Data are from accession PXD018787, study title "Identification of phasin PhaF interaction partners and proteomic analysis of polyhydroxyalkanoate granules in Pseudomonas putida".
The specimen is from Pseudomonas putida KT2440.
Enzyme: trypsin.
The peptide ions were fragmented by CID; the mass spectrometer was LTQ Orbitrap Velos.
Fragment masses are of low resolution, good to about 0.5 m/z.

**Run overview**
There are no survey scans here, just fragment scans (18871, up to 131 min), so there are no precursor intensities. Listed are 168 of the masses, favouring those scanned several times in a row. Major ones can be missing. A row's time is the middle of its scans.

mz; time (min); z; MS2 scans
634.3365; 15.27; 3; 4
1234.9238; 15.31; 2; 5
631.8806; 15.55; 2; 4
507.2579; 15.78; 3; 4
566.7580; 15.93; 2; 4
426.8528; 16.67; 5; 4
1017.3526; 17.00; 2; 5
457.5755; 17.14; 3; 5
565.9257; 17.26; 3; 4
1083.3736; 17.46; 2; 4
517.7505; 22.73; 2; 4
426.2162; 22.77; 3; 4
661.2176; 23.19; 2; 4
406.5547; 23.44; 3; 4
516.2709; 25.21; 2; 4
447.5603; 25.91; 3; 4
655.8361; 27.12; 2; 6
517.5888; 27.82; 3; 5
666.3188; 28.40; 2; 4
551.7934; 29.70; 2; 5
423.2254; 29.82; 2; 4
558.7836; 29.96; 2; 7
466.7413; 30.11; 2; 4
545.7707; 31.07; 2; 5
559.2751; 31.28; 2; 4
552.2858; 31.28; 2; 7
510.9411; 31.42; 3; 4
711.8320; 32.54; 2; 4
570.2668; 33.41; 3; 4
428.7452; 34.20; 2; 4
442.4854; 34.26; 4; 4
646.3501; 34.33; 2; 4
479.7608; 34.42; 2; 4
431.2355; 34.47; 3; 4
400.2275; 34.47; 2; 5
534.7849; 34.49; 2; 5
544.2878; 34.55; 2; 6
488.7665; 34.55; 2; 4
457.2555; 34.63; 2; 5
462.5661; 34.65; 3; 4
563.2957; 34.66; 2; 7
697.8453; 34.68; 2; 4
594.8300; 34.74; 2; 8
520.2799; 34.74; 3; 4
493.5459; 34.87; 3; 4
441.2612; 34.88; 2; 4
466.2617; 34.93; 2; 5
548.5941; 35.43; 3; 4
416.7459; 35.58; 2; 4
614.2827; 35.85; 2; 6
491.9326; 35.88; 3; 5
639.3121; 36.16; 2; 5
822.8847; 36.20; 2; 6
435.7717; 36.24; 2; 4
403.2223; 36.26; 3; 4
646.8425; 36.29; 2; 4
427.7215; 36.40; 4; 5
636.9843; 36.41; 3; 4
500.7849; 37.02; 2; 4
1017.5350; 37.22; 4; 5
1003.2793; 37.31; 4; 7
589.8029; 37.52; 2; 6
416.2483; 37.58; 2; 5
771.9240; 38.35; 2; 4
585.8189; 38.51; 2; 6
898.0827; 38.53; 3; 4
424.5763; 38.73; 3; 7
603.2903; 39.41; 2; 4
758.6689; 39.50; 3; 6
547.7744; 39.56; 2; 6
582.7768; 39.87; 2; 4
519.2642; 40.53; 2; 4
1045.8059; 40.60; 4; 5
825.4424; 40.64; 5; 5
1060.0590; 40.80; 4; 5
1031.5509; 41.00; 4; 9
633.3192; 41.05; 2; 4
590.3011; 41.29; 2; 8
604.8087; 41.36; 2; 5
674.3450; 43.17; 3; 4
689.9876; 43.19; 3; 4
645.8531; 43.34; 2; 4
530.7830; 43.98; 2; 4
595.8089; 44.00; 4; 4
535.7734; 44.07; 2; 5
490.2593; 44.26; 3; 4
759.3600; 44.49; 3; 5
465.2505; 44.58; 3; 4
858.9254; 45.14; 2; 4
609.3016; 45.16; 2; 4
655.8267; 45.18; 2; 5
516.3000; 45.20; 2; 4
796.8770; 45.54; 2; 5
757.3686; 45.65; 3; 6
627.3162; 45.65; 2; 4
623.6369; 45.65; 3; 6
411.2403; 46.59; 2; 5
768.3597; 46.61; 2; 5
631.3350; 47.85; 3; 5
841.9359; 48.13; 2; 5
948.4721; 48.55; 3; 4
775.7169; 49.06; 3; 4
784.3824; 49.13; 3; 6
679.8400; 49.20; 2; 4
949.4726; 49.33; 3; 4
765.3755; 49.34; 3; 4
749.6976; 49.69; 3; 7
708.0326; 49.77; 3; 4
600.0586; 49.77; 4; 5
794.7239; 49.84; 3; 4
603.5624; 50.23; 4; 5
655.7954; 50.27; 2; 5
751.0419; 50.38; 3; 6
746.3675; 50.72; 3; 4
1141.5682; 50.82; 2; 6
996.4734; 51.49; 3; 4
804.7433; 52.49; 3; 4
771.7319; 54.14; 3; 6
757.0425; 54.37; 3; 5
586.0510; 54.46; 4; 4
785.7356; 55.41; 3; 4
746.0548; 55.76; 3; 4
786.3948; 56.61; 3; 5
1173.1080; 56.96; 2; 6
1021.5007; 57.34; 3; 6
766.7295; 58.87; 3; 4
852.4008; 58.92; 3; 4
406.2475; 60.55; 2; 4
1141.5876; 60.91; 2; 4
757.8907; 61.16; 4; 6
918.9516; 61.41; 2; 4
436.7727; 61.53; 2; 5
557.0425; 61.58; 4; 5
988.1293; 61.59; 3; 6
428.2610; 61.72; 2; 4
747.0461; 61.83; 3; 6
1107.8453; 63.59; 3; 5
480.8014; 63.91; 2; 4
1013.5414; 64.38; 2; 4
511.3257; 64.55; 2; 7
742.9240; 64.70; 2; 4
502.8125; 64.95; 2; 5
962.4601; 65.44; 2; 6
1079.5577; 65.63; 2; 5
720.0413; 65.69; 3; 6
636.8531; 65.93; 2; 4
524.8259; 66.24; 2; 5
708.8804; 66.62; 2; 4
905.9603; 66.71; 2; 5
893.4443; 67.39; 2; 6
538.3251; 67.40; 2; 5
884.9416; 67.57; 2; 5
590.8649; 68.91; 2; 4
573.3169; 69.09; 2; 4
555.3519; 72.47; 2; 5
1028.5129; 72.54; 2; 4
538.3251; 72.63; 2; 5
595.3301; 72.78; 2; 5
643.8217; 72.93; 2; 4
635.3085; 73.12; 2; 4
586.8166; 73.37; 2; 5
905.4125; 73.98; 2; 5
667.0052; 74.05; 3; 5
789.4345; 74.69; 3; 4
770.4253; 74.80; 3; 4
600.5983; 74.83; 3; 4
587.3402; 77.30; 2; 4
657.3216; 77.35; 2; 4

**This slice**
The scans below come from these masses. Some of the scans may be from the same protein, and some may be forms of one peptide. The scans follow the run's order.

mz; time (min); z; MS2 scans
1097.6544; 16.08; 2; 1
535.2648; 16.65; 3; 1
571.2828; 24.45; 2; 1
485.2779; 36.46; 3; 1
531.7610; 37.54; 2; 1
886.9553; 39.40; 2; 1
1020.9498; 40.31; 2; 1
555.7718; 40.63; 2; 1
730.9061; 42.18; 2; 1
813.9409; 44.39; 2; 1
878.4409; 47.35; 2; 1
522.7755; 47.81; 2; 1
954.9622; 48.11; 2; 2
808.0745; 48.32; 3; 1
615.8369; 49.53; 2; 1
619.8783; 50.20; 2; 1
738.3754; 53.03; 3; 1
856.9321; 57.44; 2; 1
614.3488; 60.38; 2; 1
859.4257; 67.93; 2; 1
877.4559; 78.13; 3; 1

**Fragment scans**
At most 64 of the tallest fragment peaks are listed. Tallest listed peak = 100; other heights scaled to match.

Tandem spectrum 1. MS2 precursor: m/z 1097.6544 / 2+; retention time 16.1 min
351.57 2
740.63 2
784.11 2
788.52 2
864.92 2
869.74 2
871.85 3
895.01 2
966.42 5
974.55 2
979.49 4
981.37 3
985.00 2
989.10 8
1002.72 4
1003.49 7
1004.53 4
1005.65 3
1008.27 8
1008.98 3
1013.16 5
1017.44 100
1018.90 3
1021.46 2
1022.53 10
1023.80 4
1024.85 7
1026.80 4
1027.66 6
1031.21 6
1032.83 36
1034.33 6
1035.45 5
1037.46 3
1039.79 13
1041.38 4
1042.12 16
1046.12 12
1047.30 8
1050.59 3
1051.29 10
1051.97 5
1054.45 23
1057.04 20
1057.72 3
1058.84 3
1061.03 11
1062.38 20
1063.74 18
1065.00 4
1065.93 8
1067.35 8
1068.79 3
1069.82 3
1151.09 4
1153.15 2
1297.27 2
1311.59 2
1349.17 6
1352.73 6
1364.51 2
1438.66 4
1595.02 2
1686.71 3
Leading candidate: none found

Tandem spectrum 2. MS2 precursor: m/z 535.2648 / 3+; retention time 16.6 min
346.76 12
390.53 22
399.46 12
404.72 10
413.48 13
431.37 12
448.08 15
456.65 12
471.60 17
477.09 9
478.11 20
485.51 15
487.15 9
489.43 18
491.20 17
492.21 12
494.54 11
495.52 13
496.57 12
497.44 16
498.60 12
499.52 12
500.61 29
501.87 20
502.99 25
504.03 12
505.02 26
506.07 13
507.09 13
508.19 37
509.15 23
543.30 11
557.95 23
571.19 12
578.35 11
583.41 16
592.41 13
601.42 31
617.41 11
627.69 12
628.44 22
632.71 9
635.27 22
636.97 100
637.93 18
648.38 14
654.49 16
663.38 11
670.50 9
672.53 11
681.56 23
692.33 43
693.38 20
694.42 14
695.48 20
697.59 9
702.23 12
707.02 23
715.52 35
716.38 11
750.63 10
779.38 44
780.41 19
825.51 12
Leading candidate: NKKPDELSGGM(+15.99)QQR (prob. 0.99)
Marked peaks: 413.48 is b(7)^2; 431.37 is y(3); 485.51 is b(9)^2; 578.35 is y(4); 583.41 is b(5); 635.27 is y(5); 681.56 is y(12)^2; 692.33 is y(6); 693.38 is y(6)+i; 715.52 is b(13)^2; 779.38 is y(7); 780.41 is y(7)+i; 825.51 is b(7)

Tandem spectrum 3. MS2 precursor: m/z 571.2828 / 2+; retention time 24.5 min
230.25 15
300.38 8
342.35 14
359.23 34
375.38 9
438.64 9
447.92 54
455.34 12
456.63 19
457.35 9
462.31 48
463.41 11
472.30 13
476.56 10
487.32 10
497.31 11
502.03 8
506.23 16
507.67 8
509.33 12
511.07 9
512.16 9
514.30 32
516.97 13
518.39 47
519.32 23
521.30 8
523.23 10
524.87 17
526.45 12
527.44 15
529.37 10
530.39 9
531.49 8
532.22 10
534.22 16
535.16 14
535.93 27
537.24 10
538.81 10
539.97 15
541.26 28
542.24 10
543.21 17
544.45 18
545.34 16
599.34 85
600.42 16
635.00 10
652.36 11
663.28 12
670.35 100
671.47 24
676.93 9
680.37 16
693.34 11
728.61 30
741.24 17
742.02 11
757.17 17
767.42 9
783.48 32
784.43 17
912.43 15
Leading candidate: NDELAHSSIR (prob. 0.99)
Marked peaks: 230.25 is b(2); 300.38 is y(5)^2; 359.23 is b(3); 447.92 is y(8)-H2O^2; 462.31 is y(4); 463.41 is y(4)+i; 472.30 is b(4); 514.30 is y(9)^2; 543.21 is b(5); 599.34 is y(5); 600.42 is y(5)+i; 652.36 is y(6)-H2O or a(6); 663.28 is b(6)-NH3; 670.35 is y(6); 671.47 is y(6)+i; 680.37 is b(6); 767.42 is b(7); 783.48 is y(7); 784.43 is y(7)+i; 912.43 is y(8)

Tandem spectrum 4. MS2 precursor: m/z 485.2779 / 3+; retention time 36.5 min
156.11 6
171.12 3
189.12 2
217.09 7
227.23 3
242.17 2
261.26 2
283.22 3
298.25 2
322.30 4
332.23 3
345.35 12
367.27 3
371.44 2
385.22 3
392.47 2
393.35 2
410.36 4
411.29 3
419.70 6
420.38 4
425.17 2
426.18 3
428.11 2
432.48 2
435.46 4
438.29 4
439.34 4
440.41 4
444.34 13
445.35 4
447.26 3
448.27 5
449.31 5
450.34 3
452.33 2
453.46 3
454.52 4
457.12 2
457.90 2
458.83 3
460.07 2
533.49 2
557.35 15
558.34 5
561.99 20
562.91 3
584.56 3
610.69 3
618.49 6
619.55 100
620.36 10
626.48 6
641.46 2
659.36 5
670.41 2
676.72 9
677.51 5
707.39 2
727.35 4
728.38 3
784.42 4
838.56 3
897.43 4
Leading candidate: TDDGVKPAIIVPTK (prob. 0.99)
Marked peaks: 189.12 is a(2); 217.09 is b(2); 345.35 is y(3); 444.34 is y(4); 445.35 is y(4)+i; 533.49 is y(10)^2; 557.35 is y(5); 558.34 is y(5)+i; 561.99 is y(11)^2; 619.55 is y(12)^2; 670.41 is y(6); 676.72 is y(13)^2; 784.42 is b(8); 838.56 is y(8); 897.43 is b(9)

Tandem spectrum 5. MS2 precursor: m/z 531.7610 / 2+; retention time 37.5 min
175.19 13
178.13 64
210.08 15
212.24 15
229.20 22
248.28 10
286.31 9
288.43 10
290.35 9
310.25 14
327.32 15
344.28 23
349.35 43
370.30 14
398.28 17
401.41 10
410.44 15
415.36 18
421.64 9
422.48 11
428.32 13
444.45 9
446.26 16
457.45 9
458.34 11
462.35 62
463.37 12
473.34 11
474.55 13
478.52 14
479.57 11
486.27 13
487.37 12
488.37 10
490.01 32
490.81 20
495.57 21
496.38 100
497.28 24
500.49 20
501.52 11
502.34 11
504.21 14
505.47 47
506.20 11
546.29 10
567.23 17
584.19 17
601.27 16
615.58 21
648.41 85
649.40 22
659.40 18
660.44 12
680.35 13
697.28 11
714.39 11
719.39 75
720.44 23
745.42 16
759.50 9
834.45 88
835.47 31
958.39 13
Leading candidate: NNDAWLTTK (prob. 0.99)
Marked peaks: 212.24 is b(2)-NH3; 229.20 is b(2); 248.28 is y(2); 344.28 is b(3); 349.35 is y(3); 398.28 is b(4)-NH3; 415.36 is b(4); 462.35 is y(4); 463.37 is y(4)+i; 584.19 is b(5)-NH3; 601.27 is b(5); 648.41 is y(5); 649.40 is y(5)+i; 697.28 is b(6)-NH3; 714.39 is b(6); 719.39 is y(6); 720.44 is y(6)+i; 834.45 is y(7); 835.47 is y(7)+i

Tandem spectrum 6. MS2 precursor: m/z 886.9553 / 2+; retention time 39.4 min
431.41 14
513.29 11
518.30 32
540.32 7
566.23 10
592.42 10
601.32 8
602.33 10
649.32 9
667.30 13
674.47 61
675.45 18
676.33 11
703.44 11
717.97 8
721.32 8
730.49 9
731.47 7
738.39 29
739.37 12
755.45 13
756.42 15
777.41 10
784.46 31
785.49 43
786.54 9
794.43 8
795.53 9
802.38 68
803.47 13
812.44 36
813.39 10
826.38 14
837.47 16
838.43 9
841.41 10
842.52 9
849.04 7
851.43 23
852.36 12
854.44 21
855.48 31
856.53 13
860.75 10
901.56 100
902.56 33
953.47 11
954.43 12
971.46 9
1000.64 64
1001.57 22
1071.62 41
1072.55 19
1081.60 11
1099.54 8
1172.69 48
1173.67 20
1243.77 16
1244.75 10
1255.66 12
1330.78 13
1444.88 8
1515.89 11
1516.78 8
Leading candidate: QEANSATAVVQGVSGVQK (prob. 0.99)
Marked peaks: 431.41 is y(4); 513.29 is b(5)-NH3; 518.30 is y(5); 601.32 is b(6); 674.47 is y(7); 675.45 is y(7)+i; 755.45 is b(8)-H2O; 756.42 is b(8)-NH3; 784.46 is y(8)-H2O; 785.49 is y(8)-NH3; 786.54 is y(8)-NH3+i; 802.38 is y(8); 803.47 is y(8)+i; 854.44 is b(9)-H2O; 855.48 is b(9)-NH3; 856.53 is b(9)-NH3+i; 901.56 is y(9); 902.56 is y(9)+i; 953.47 is b(10)-H2O; 954.43 is b(10)-NH3; 971.46 is b(10); 1000.64 is y(10); 1001.57 is y(10)+i; 1071.62 is y(11); 1072.55 is y(11)+i; 1081.60 is b(11)-H2O; 1099.54 is b(11); 1172.69 is y(12); 1173.67 is y(12)+i; 1243.77 is y(13); 1244.75 is y(13)+i; 1255.66 is b(13); 1330.78 is y(14); 1444.88 is y(15); 1515.89 is y(16); 1516.78 is y(16)+i

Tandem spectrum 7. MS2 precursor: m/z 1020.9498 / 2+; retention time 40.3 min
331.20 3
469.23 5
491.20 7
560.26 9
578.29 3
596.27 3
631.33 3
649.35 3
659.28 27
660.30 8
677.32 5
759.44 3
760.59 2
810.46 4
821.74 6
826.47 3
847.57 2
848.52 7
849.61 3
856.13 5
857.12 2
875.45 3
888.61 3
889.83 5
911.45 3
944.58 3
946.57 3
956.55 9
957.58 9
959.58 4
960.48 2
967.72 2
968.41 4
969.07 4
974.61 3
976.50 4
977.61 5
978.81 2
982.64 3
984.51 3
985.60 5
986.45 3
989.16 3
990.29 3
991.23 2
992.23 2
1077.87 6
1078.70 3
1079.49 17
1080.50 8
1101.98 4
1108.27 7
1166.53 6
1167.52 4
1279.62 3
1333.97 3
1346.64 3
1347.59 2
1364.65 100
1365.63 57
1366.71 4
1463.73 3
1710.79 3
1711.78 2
Leading candidate: (+57.02)-LC(+57.02)C(+57.02)SVPTSPATTIC(+57.02)SSDK (prob. 0.85)
Marked peaks: 491.20 is b(3); 560.26 is b(4)-H2O; 596.27 is y(5); 649.35 is a(5); 659.28 is b(5)-H2O; 677.32 is b(5); 810.46 is y(7); 875.45 is b(7); 911.45 is y(8); 1079.49 is y(10); 1080.50 is y(10)+i; 1166.53 is y(11); 1167.52 is y(11)+i; 1346.64 is y(13)-H2O; 1364.65 is y(13); 1365.63 is y(13)+i; 1463.73 is y(14); 1710.79 is y(16); 1711.78 is y(16)+i

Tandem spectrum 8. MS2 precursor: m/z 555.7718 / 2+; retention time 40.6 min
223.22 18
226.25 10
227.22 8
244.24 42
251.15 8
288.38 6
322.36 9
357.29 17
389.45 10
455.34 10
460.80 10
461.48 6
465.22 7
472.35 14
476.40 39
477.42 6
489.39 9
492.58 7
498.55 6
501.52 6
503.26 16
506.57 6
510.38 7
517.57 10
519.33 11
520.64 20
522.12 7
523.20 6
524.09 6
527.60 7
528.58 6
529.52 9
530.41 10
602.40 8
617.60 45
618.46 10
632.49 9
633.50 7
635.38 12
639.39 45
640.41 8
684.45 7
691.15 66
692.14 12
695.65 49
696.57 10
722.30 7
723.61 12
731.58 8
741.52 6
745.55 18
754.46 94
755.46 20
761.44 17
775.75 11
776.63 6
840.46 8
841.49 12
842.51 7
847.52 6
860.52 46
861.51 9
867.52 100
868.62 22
Leading candidate: DQLDYSTLR (prob. 0.99)
Marked peaks: 226.25 is b(2)-H2O; 244.24 is b(2); 288.38 is y(2); 357.29 is b(3); 389.45 is y(3); 455.34 is b(4)-NH3; 472.35 is b(4); 476.40 is y(4); 477.42 is y(4)+i; 498.55 is y(8)^2; 635.38 is b(5); 639.39 is y(5); 640.41 is y(5)+i; 722.30 is b(6); 754.46 is y(6); 755.46 is y(6)+i; 867.52 is y(7); 868.62 is y(7)+i

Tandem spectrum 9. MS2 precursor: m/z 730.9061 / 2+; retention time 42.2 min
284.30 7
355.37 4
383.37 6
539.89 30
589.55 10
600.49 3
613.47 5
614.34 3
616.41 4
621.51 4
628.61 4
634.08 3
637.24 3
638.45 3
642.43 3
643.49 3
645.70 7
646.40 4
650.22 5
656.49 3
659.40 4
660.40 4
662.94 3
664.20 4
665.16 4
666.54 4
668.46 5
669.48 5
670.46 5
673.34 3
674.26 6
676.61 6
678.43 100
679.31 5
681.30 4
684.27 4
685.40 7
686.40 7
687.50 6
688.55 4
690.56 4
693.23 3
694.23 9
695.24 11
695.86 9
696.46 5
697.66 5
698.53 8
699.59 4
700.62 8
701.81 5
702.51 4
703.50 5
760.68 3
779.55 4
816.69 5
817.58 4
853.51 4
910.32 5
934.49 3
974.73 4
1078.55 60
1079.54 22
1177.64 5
Leading candidate: IAVVPQGNVVSSYK (prob. 0.99)
Marked peaks: 284.30 is b(3); 355.37 is a(4); 383.37 is b(4); 539.89 is y(10)^2; 589.55 is y(11)^2; 853.51 is y(8); 1078.55 is y(10); 1079.54 is y(10)+i; 1177.64 is y(11)

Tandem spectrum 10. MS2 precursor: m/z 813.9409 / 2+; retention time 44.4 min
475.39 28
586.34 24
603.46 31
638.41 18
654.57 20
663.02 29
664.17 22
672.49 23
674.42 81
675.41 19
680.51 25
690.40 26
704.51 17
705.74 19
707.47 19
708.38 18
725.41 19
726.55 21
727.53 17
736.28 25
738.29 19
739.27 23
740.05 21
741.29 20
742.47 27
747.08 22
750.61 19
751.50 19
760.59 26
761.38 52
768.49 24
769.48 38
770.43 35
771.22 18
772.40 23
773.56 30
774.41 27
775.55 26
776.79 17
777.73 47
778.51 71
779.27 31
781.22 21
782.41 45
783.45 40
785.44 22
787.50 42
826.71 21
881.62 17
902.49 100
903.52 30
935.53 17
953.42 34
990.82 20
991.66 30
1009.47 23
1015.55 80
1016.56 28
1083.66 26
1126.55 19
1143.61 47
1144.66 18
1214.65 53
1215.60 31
Leading candidate: GVGAQAQLDIAQTNLK (prob. 0.99)
Marked peaks: 475.39 is y(4); 586.34 is y(5)-NH3; 603.46 is y(5); 674.42 is y(6); 675.41 is y(6)+i; 707.47 is y(13)^2 or b(8)-H2O; 725.41 is b(8); 785.44 is y(15)^2; 787.50 is y(7); 902.49 is y(8); 903.52 is y(8)+i; 935.53 is b(10)-H2O; 953.42 is b(10); 1015.55 is y(9); 1016.56 is y(9)+i; 1143.61 is y(10); 1144.66 is y(10)+i; 1214.65 is y(11); 1215.60 is y(11)+i

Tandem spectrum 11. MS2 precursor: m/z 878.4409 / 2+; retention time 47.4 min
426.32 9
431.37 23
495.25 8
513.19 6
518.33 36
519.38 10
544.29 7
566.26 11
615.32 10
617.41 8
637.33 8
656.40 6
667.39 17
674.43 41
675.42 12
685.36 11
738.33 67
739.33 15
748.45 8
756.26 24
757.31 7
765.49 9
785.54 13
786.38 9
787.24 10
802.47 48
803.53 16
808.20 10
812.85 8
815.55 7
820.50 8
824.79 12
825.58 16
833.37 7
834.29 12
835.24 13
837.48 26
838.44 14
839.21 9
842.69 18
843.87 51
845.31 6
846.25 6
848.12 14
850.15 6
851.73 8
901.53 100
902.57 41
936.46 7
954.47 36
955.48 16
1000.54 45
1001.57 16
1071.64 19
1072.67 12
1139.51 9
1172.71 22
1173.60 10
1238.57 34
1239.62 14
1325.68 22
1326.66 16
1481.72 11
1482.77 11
Compared with scan 6, the neutral mass is about 17.03 Da lighter. Recurring here: scan 6's y(4), y(5), y(7), y(8), y(9), y(10), y(11) and y(12). Shifted by that mass: scan 6's b(10) to 954.47, b(13) to 1238.57.
Leading candidate: (-17.03)-QEANSATAVVQGVSGVQK (prob. 0.99)
Marked peaks: 426.32 is b(4); 431.37 is y(4); 495.25 is b(5)-H2O; 513.19 is b(5); 518.33 is y(5); 519.38 is y(5)+i; 566.26 is b(6)-H2O; 617.41 is y(6); 656.40 is y(7)-H2O; 667.39 is b(7)-H2O; 674.43 is y(7); 675.42 is y(7)+i; 685.36 is b(7); 738.33 is b(8)-H2O; 756.26 is b(8); 757.31 is b(8)+i; 785.54 is y(8)-NH3; 802.47 is y(8); 803.53 is y(8)+i; 837.48 is b(9)-H2O; 838.44 is b(9)-H2O+i; 901.53 is y(9); 902.57 is y(9)+i; 936.46 is b(10)-H2O; 954.47 is b(10); 955.48 is b(10)+i; 1000.54 is y(10); 1001.57 is y(10)+i; 1071.64 is y(11); 1072.67 is y(11)+i; 1139.51 is b(12); 1172.71 is y(12); 1173.60 is y(12)+i; 1238.57 is b(13); 1239.62 is b(13)+i; 1325.68 is b(14); 1326.66 is b(14)+i; 1481.72 is b(16); 1482.77 is b(16)+i

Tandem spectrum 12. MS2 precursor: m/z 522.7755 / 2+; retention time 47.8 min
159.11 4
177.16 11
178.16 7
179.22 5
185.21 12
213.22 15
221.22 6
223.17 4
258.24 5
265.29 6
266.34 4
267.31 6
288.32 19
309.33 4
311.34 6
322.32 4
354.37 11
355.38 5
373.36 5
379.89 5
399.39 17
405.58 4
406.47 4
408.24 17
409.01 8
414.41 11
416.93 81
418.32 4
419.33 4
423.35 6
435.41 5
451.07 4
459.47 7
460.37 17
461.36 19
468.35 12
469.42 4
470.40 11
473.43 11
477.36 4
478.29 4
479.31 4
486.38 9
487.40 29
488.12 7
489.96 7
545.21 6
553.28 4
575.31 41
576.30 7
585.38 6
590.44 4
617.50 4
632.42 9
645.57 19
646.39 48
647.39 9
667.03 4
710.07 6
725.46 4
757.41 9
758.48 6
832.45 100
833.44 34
Leading candidate: VLWADGDLR (prob. 0.99)
Marked peaks: 159.11 is Imm-W; 185.21 is a(2); 213.22 is b(2); 288.32 is y(2) or y(5)^2; 399.39 is b(3); 416.93 is y(7)^2; 460.37 is y(4); 470.40 is b(4); 473.43 is y(8)^2; 575.31 is y(5); 576.30 is y(5)+i; 585.38 is b(5); 646.39 is y(6); 647.39 is y(6)+i; 757.41 is b(7); 832.45 is y(7); 833.44 is y(7)+i

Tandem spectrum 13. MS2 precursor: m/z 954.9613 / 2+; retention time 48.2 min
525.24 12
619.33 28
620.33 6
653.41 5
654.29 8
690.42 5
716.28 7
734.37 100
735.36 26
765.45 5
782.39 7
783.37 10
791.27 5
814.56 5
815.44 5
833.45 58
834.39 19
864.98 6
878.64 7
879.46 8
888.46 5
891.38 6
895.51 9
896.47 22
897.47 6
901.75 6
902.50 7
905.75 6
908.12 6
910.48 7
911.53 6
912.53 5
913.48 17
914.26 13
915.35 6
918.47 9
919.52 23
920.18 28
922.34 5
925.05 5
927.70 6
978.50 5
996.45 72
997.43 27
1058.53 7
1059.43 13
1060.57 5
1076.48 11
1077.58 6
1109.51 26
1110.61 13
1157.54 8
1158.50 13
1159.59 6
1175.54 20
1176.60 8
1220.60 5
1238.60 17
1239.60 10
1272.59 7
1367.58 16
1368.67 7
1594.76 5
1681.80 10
Leading candidate: QVSNLEELYVN(+0.98)GSQTAR (prob. 0.85) or QVSNLEELYVNGSQ(+0.98)TAR (prob. 0.05)
Marked peaks, assuming the first: 525.24 is b(5)-NH3; 619.33 is y(6); 620.33 is y(6)+i; 653.41 is b(6)-H2O; 654.29 is b(6)-NH3; 716.28 is y(7)-H2O; 734.37 is y(7); 735.36 is y(7)+i; 782.39 is b(7)-H2O; 783.37 is b(7)-NH3; 815.44 is y(8)-H2O; 833.45 is y(8); 834.39 is y(8)+i; 895.51 is b(8)-H2O; 896.47 is b(8)-NH3; 897.47 is b(8)-NH3+i; 913.48 is b(8); 978.50 is y(9)-H2O; 996.45 is y(9); 997.43 is y(9)+i; 1058.53 is b(9)-H2O; 1059.43 is b(9)-NH3; 1060.57 is b(9)-NH3+i; 1076.48 is b(9); 1077.58 is b(9)+i; 1109.51 is y(10); 1110.61 is y(10)+i; 1157.54 is b(10)-H2O; 1158.50 is b(10)-NH3; 1159.59 is b(10)-NH3+i; 1175.54 is b(10); 1176.60 is b(10)+i; 1220.60 is y(11)-H2O; 1238.60 is y(11); 1239.60 is y(11)+i; 1272.59 is b(11)-H2O; 1367.58 is y(12); 1368.67 is y(12)+i; 1594.76 is y(14); 1681.80 is y(15)

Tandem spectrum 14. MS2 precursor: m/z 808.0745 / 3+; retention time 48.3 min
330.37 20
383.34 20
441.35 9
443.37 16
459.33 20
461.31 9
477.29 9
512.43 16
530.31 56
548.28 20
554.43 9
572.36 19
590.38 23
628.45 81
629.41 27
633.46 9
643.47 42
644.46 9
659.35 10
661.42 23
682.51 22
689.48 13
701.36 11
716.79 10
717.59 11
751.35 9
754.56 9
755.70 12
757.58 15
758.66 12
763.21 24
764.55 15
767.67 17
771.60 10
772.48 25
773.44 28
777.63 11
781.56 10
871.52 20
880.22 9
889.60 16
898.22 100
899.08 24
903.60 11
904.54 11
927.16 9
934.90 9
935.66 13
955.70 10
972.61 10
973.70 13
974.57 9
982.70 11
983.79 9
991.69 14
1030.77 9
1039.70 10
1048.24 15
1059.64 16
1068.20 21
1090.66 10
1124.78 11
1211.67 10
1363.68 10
Leading candidate: DLVIIGGHVTDNESTNEPSGVIR (prob. 0.99)
Marked peaks: 441.35 is b(4); 530.31 is y(10)^2; 554.43 is b(5); 628.45 is y(6); 629.41 is y(6)+i; 682.51 is b(13)^2; 757.58 is y(7); 767.67 is b(15)-H2O^2; 871.52 is y(8); 898.22 is b(17)^2; 934.90 is y(18)^2; 972.61 is y(9); 991.69 is y(19)^2; 1048.24 is y(20)^2; 1059.64 is y(10); 1068.20 is b(21)^2; 1124.78 is b(22)^2; 1363.68 is b(13)

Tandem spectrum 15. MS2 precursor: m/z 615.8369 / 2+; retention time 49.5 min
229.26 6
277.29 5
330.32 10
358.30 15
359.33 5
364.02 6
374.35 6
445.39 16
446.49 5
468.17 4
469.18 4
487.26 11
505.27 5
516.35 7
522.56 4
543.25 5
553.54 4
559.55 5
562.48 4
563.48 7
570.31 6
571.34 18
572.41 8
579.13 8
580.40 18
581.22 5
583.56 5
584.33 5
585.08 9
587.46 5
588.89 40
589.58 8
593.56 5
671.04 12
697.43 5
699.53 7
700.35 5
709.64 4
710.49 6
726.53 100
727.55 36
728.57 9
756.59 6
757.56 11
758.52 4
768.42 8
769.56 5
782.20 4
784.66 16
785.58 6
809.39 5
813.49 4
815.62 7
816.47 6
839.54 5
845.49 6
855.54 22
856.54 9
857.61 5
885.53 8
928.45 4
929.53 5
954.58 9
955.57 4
Leading candidate: EFVEPLAAINK (prob. 0.99)
Marked peaks: 277.29 is b(2); 358.30 is b(3)-H2O; 359.33 is b(3)-H2O+i; 374.35 is y(3); 445.39 is y(4); 446.49 is y(4)+i; 487.26 is b(4)-H2O; 505.27 is b(4); 516.35 is y(5); 697.43 is b(6)-H2O; 726.53 is y(7); 727.55 is y(7)+i; 768.42 is b(7)-H2O; 839.54 is b(8)-H2O; 855.54 is y(8); 856.54 is y(8)+i; 954.58 is y(9); 955.57 is y(9)+i

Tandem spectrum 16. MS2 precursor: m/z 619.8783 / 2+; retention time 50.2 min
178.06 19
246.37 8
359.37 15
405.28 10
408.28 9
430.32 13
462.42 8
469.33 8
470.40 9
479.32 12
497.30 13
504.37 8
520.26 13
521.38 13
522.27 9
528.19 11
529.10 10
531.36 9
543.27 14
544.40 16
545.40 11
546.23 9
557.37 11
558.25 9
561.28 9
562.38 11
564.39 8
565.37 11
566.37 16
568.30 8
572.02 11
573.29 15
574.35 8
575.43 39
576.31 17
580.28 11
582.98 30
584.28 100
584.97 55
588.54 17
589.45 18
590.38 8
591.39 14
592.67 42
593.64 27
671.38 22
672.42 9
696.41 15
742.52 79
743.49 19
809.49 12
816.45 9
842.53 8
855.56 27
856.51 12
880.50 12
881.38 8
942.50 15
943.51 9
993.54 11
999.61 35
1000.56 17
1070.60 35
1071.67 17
Leading candidate: APAGSLAQLALVK (prob. 0.90)
Marked peaks: 246.37 is y(2); 359.37 is y(3); 430.32 is y(4); 469.33 is a(6); 479.32 is b(6)-H2O; 497.30 is b(6); 543.27 is y(5); 568.30 is b(7); 575.43 is y(12)-H2O^2; 584.28 is y(12)^2; 671.38 is y(6); 672.42 is y(6)+i; 696.41 is b(8); 742.52 is y(7); 743.49 is y(7)+i; 809.49 is b(9); 855.56 is y(8); 856.51 is y(8)+i; 880.50 is b(10); 881.38 is b(10)+i; 942.50 is y(9); 943.51 is y(9)+i; 993.54 is b(11); 999.61 is y(10); 1000.56 is y(10)+i; 1070.60 is y(11); 1071.67 is y(11)+i

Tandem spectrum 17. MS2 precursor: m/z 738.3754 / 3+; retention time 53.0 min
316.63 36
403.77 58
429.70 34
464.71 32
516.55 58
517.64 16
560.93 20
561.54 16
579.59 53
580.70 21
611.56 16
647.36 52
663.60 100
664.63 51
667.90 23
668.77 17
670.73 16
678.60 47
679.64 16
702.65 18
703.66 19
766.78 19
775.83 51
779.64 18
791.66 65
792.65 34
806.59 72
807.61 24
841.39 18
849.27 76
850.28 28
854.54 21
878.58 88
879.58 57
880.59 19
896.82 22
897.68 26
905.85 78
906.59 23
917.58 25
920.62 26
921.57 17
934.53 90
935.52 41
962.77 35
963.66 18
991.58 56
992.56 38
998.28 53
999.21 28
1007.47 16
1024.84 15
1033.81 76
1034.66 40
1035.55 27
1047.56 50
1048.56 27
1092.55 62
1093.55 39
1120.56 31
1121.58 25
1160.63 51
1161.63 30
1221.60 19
Leading candidate: unidentified

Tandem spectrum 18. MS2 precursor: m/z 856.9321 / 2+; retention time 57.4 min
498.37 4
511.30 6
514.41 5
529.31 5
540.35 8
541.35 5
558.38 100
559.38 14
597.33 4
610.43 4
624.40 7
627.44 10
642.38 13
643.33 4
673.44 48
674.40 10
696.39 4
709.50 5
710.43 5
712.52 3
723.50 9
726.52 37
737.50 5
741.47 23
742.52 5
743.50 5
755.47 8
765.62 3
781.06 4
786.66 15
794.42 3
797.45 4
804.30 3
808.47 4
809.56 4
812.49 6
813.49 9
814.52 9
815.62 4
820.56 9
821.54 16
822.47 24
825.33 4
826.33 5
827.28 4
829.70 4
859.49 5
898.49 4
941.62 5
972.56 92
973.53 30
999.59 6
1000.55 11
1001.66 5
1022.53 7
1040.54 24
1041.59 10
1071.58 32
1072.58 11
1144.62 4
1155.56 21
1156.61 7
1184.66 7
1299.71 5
Leading candidate: VGADADLVLWDPQGTR (prob. 0.99)
Marked peaks: 511.30 is b(6)-H2O; 529.31 is b(6); 540.35 is y(5)-H2O; 558.38 is y(5); 559.38 is y(5)+i; 624.40 is b(7)-H2O; 642.38 is b(7); 643.33 is b(7)+i; 673.44 is y(6); 674.40 is y(6)+i; 723.50 is b(8)-H2O; 741.47 is b(8); 742.52 is b(8)+i; 743.50 is y(13)^2; 859.49 is y(7); 972.56 is y(8); 973.53 is y(8)+i; 1022.53 is b(10)-H2O; 1040.54 is b(10); 1041.59 is b(10)+i; 1071.58 is y(9); 1072.58 is y(9)+i; 1155.56 is b(11); 1156.61 is b(11)+i; 1184.66 is y(10); 1299.71 is y(11)

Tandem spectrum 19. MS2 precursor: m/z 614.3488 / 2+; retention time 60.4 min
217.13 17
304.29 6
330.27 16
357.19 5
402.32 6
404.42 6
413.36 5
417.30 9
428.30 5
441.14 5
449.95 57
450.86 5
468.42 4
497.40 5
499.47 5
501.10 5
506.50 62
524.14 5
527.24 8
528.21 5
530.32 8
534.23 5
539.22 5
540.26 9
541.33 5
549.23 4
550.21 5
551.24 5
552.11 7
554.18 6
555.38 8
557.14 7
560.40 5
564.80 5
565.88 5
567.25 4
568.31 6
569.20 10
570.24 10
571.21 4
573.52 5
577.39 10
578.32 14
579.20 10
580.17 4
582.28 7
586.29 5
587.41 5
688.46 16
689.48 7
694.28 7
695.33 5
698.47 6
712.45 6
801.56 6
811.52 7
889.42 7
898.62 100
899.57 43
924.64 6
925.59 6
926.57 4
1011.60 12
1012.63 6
Leading candidate: SELPLSALLER (prob. 0.99)
Marked peaks: 217.13 is b(2); 304.29 is y(2); 330.27 is b(3); 417.30 is y(3); 449.95 is y(8)^2; 506.50 is y(9)^2; 530.32 is y(4); 540.26 is b(5); 688.46 is y(6); 689.48 is y(6)+i; 698.47 is b(7); 801.56 is y(7); 811.52 is b(8); 898.62 is y(8); 899.57 is y(8)+i; 924.64 is b(9); 1011.60 is y(9); 1012.63 is y(9)+i

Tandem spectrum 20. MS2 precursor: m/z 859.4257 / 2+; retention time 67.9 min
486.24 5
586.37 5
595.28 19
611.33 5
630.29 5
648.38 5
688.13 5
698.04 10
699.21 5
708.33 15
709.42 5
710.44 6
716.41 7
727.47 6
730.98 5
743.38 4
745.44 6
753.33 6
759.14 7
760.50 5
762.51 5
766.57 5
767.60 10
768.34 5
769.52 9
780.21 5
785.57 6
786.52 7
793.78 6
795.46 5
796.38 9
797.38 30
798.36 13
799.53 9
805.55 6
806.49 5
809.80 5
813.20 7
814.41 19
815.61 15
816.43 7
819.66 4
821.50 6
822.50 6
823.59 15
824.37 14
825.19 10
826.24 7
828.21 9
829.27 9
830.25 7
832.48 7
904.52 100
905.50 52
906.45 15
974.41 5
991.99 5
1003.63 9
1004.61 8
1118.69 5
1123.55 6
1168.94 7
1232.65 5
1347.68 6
Leading candidate: AIWDNDVPVLSDFAR (prob. 0.99)
Marked peaks: 486.24 is b(4); 595.28 is y(5); 708.33 is y(6); 709.42 is y(6)+i; 767.60 is y(13)^2; 796.38 is b(7)-H2O; 797.38 is b(7)-NH3; 798.36 is b(7)-NH3+i; 814.41 is b(7); 904.52 is y(8); 905.50 is y(8)+i; 1003.63 is y(9); 1118.69 is y(10); 1123.55 is b(10); 1232.65 is y(11); 1347.68 is y(12)

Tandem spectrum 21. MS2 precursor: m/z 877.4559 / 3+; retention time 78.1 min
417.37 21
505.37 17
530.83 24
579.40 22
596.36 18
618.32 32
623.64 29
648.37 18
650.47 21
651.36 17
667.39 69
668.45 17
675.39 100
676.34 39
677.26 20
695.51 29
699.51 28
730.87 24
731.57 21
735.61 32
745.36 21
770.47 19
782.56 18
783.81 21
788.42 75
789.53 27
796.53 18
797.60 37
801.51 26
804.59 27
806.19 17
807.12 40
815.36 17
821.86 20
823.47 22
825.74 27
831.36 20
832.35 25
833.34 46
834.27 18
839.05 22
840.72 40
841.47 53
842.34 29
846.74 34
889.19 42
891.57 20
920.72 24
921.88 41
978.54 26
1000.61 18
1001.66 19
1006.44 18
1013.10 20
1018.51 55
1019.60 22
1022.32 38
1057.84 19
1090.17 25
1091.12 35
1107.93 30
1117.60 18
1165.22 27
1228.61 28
Leading candidate: SSTQLASLIENLAGQVETGSQVIER (prob. 0.99)
Marked peaks: 417.37 is y(3); 675.39 is b(7); 676.34 is b(7)+i; 770.47 is b(8)-H2O or y(7)-H2O; 788.42 is y(7) or b(8); 807.12 is b(16)^2; 921.88 is b(18)^2 or y(17)^2; 978.54 is y(18)^2; 1018.51 is y(9); 1019.60 is y(9)+i; 1022.32 is y(19)^2; 1057.84 is y(20)^2 or b(21)^2; 1117.60 is y(10)

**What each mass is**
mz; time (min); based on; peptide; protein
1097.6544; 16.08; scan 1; unlabelled; -
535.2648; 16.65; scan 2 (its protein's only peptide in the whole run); NKKPDELSGGM(+15.99)QQR; cbcV (rests on one peptide)
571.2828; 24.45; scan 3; NDELAHSSIR; iscS
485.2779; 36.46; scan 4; TDDGVKPAIIVPTK; gcd
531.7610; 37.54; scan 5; NNDAWLTTK; Lipoprotein (Q88N90)
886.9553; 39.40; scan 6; QEANSATAVVQGVSGVQK; Lipoprotein (Q88N90)
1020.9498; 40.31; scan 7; (+57.02)-LC(+57.02)C(+57.02)SVPTSPATTIC(+57.02)SSDK; -
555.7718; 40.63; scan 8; DQLDYSTLR; Efflux membrane fusion protein, RND family (Q88CK6)
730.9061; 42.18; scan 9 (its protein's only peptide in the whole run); IAVVPQGNVVSSYK; Lipoprotein (Q88RJ0) (rests on one peptide)
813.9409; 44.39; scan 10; GVGAQAQLDIAQTNLK; Efflux membrane fusion protein, RND family (Q88CK6)
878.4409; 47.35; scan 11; (-17.03)-QEANSATAVVQGVSGVQK; Lipoprotein (Q88N90)
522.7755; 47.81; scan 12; VLWADGDLR; pydB
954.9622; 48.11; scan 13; QVSNLEELYVN(+0.98)GSQTAR (site uncertain); iscS
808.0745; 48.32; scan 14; DLVIIGGHVTDNESTNEPSGVIR; gcd
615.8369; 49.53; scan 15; EFVEPLAAINK; 3-methylmercaptopropionyl-CoA dehydrogenase (Q88QW6)
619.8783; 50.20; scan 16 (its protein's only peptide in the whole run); APAGSLAQLALVK; ubiJ (rests on one peptide)
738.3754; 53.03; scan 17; unlabelled; -
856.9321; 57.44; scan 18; VGADADLVLWDPQGTR; pydB
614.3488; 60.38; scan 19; SELPLSALLER; Efflux membrane fusion protein, RND family (Q88CK6)
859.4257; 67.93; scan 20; AIWDNDVPVLSDFAR; Methyl-accepting chemotaxis transducer (Q88DD9)
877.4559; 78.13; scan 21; SSTQLASLIENLAGQVETGSQVIER; Methyl-accepting chemotaxis transducer (Q88DD9)

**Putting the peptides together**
- Scans 3 and 13: 2 peptides of Cysteine desulfurase IscS (iscS, Q88PK8). These scans cover residues 280-296 and 345-354 of its 404 residues.
- Scans 4 and 14: 2 peptides of Quinoprotein glucose dehydrogenase (gcd, Q88MX4). These scans cover residues 363-385 and 499-512 of its 803 residues.
- Scans 5, 6 and 11: 2 peptides of Lipoprotein (PP_1322, Q88N90). These scans cover residues 124-132 and 166-183 of its 192 residues.
- Scans 8, 10 and 19: 3 peptides of Efflux membrane fusion protein, RND family (PP_5174, Q88CK6). These scans cover residues 126-141, 159-167 and 281-291 of its 355 residues.
- Scans 12 and 18: 2 peptides of D-hydantoinase/dihydropyrimidinase (pydB, A0A140FWK2). These scans cover residues 387-402 and 436-444 of its 479 residues.
- Scans 20 and 21: 2 peptides of Methyl-accepting chemotaxis transducer (PP_4888, Q88DD9). These scans cover residues 124-138 and 442-466 of its 644 residues.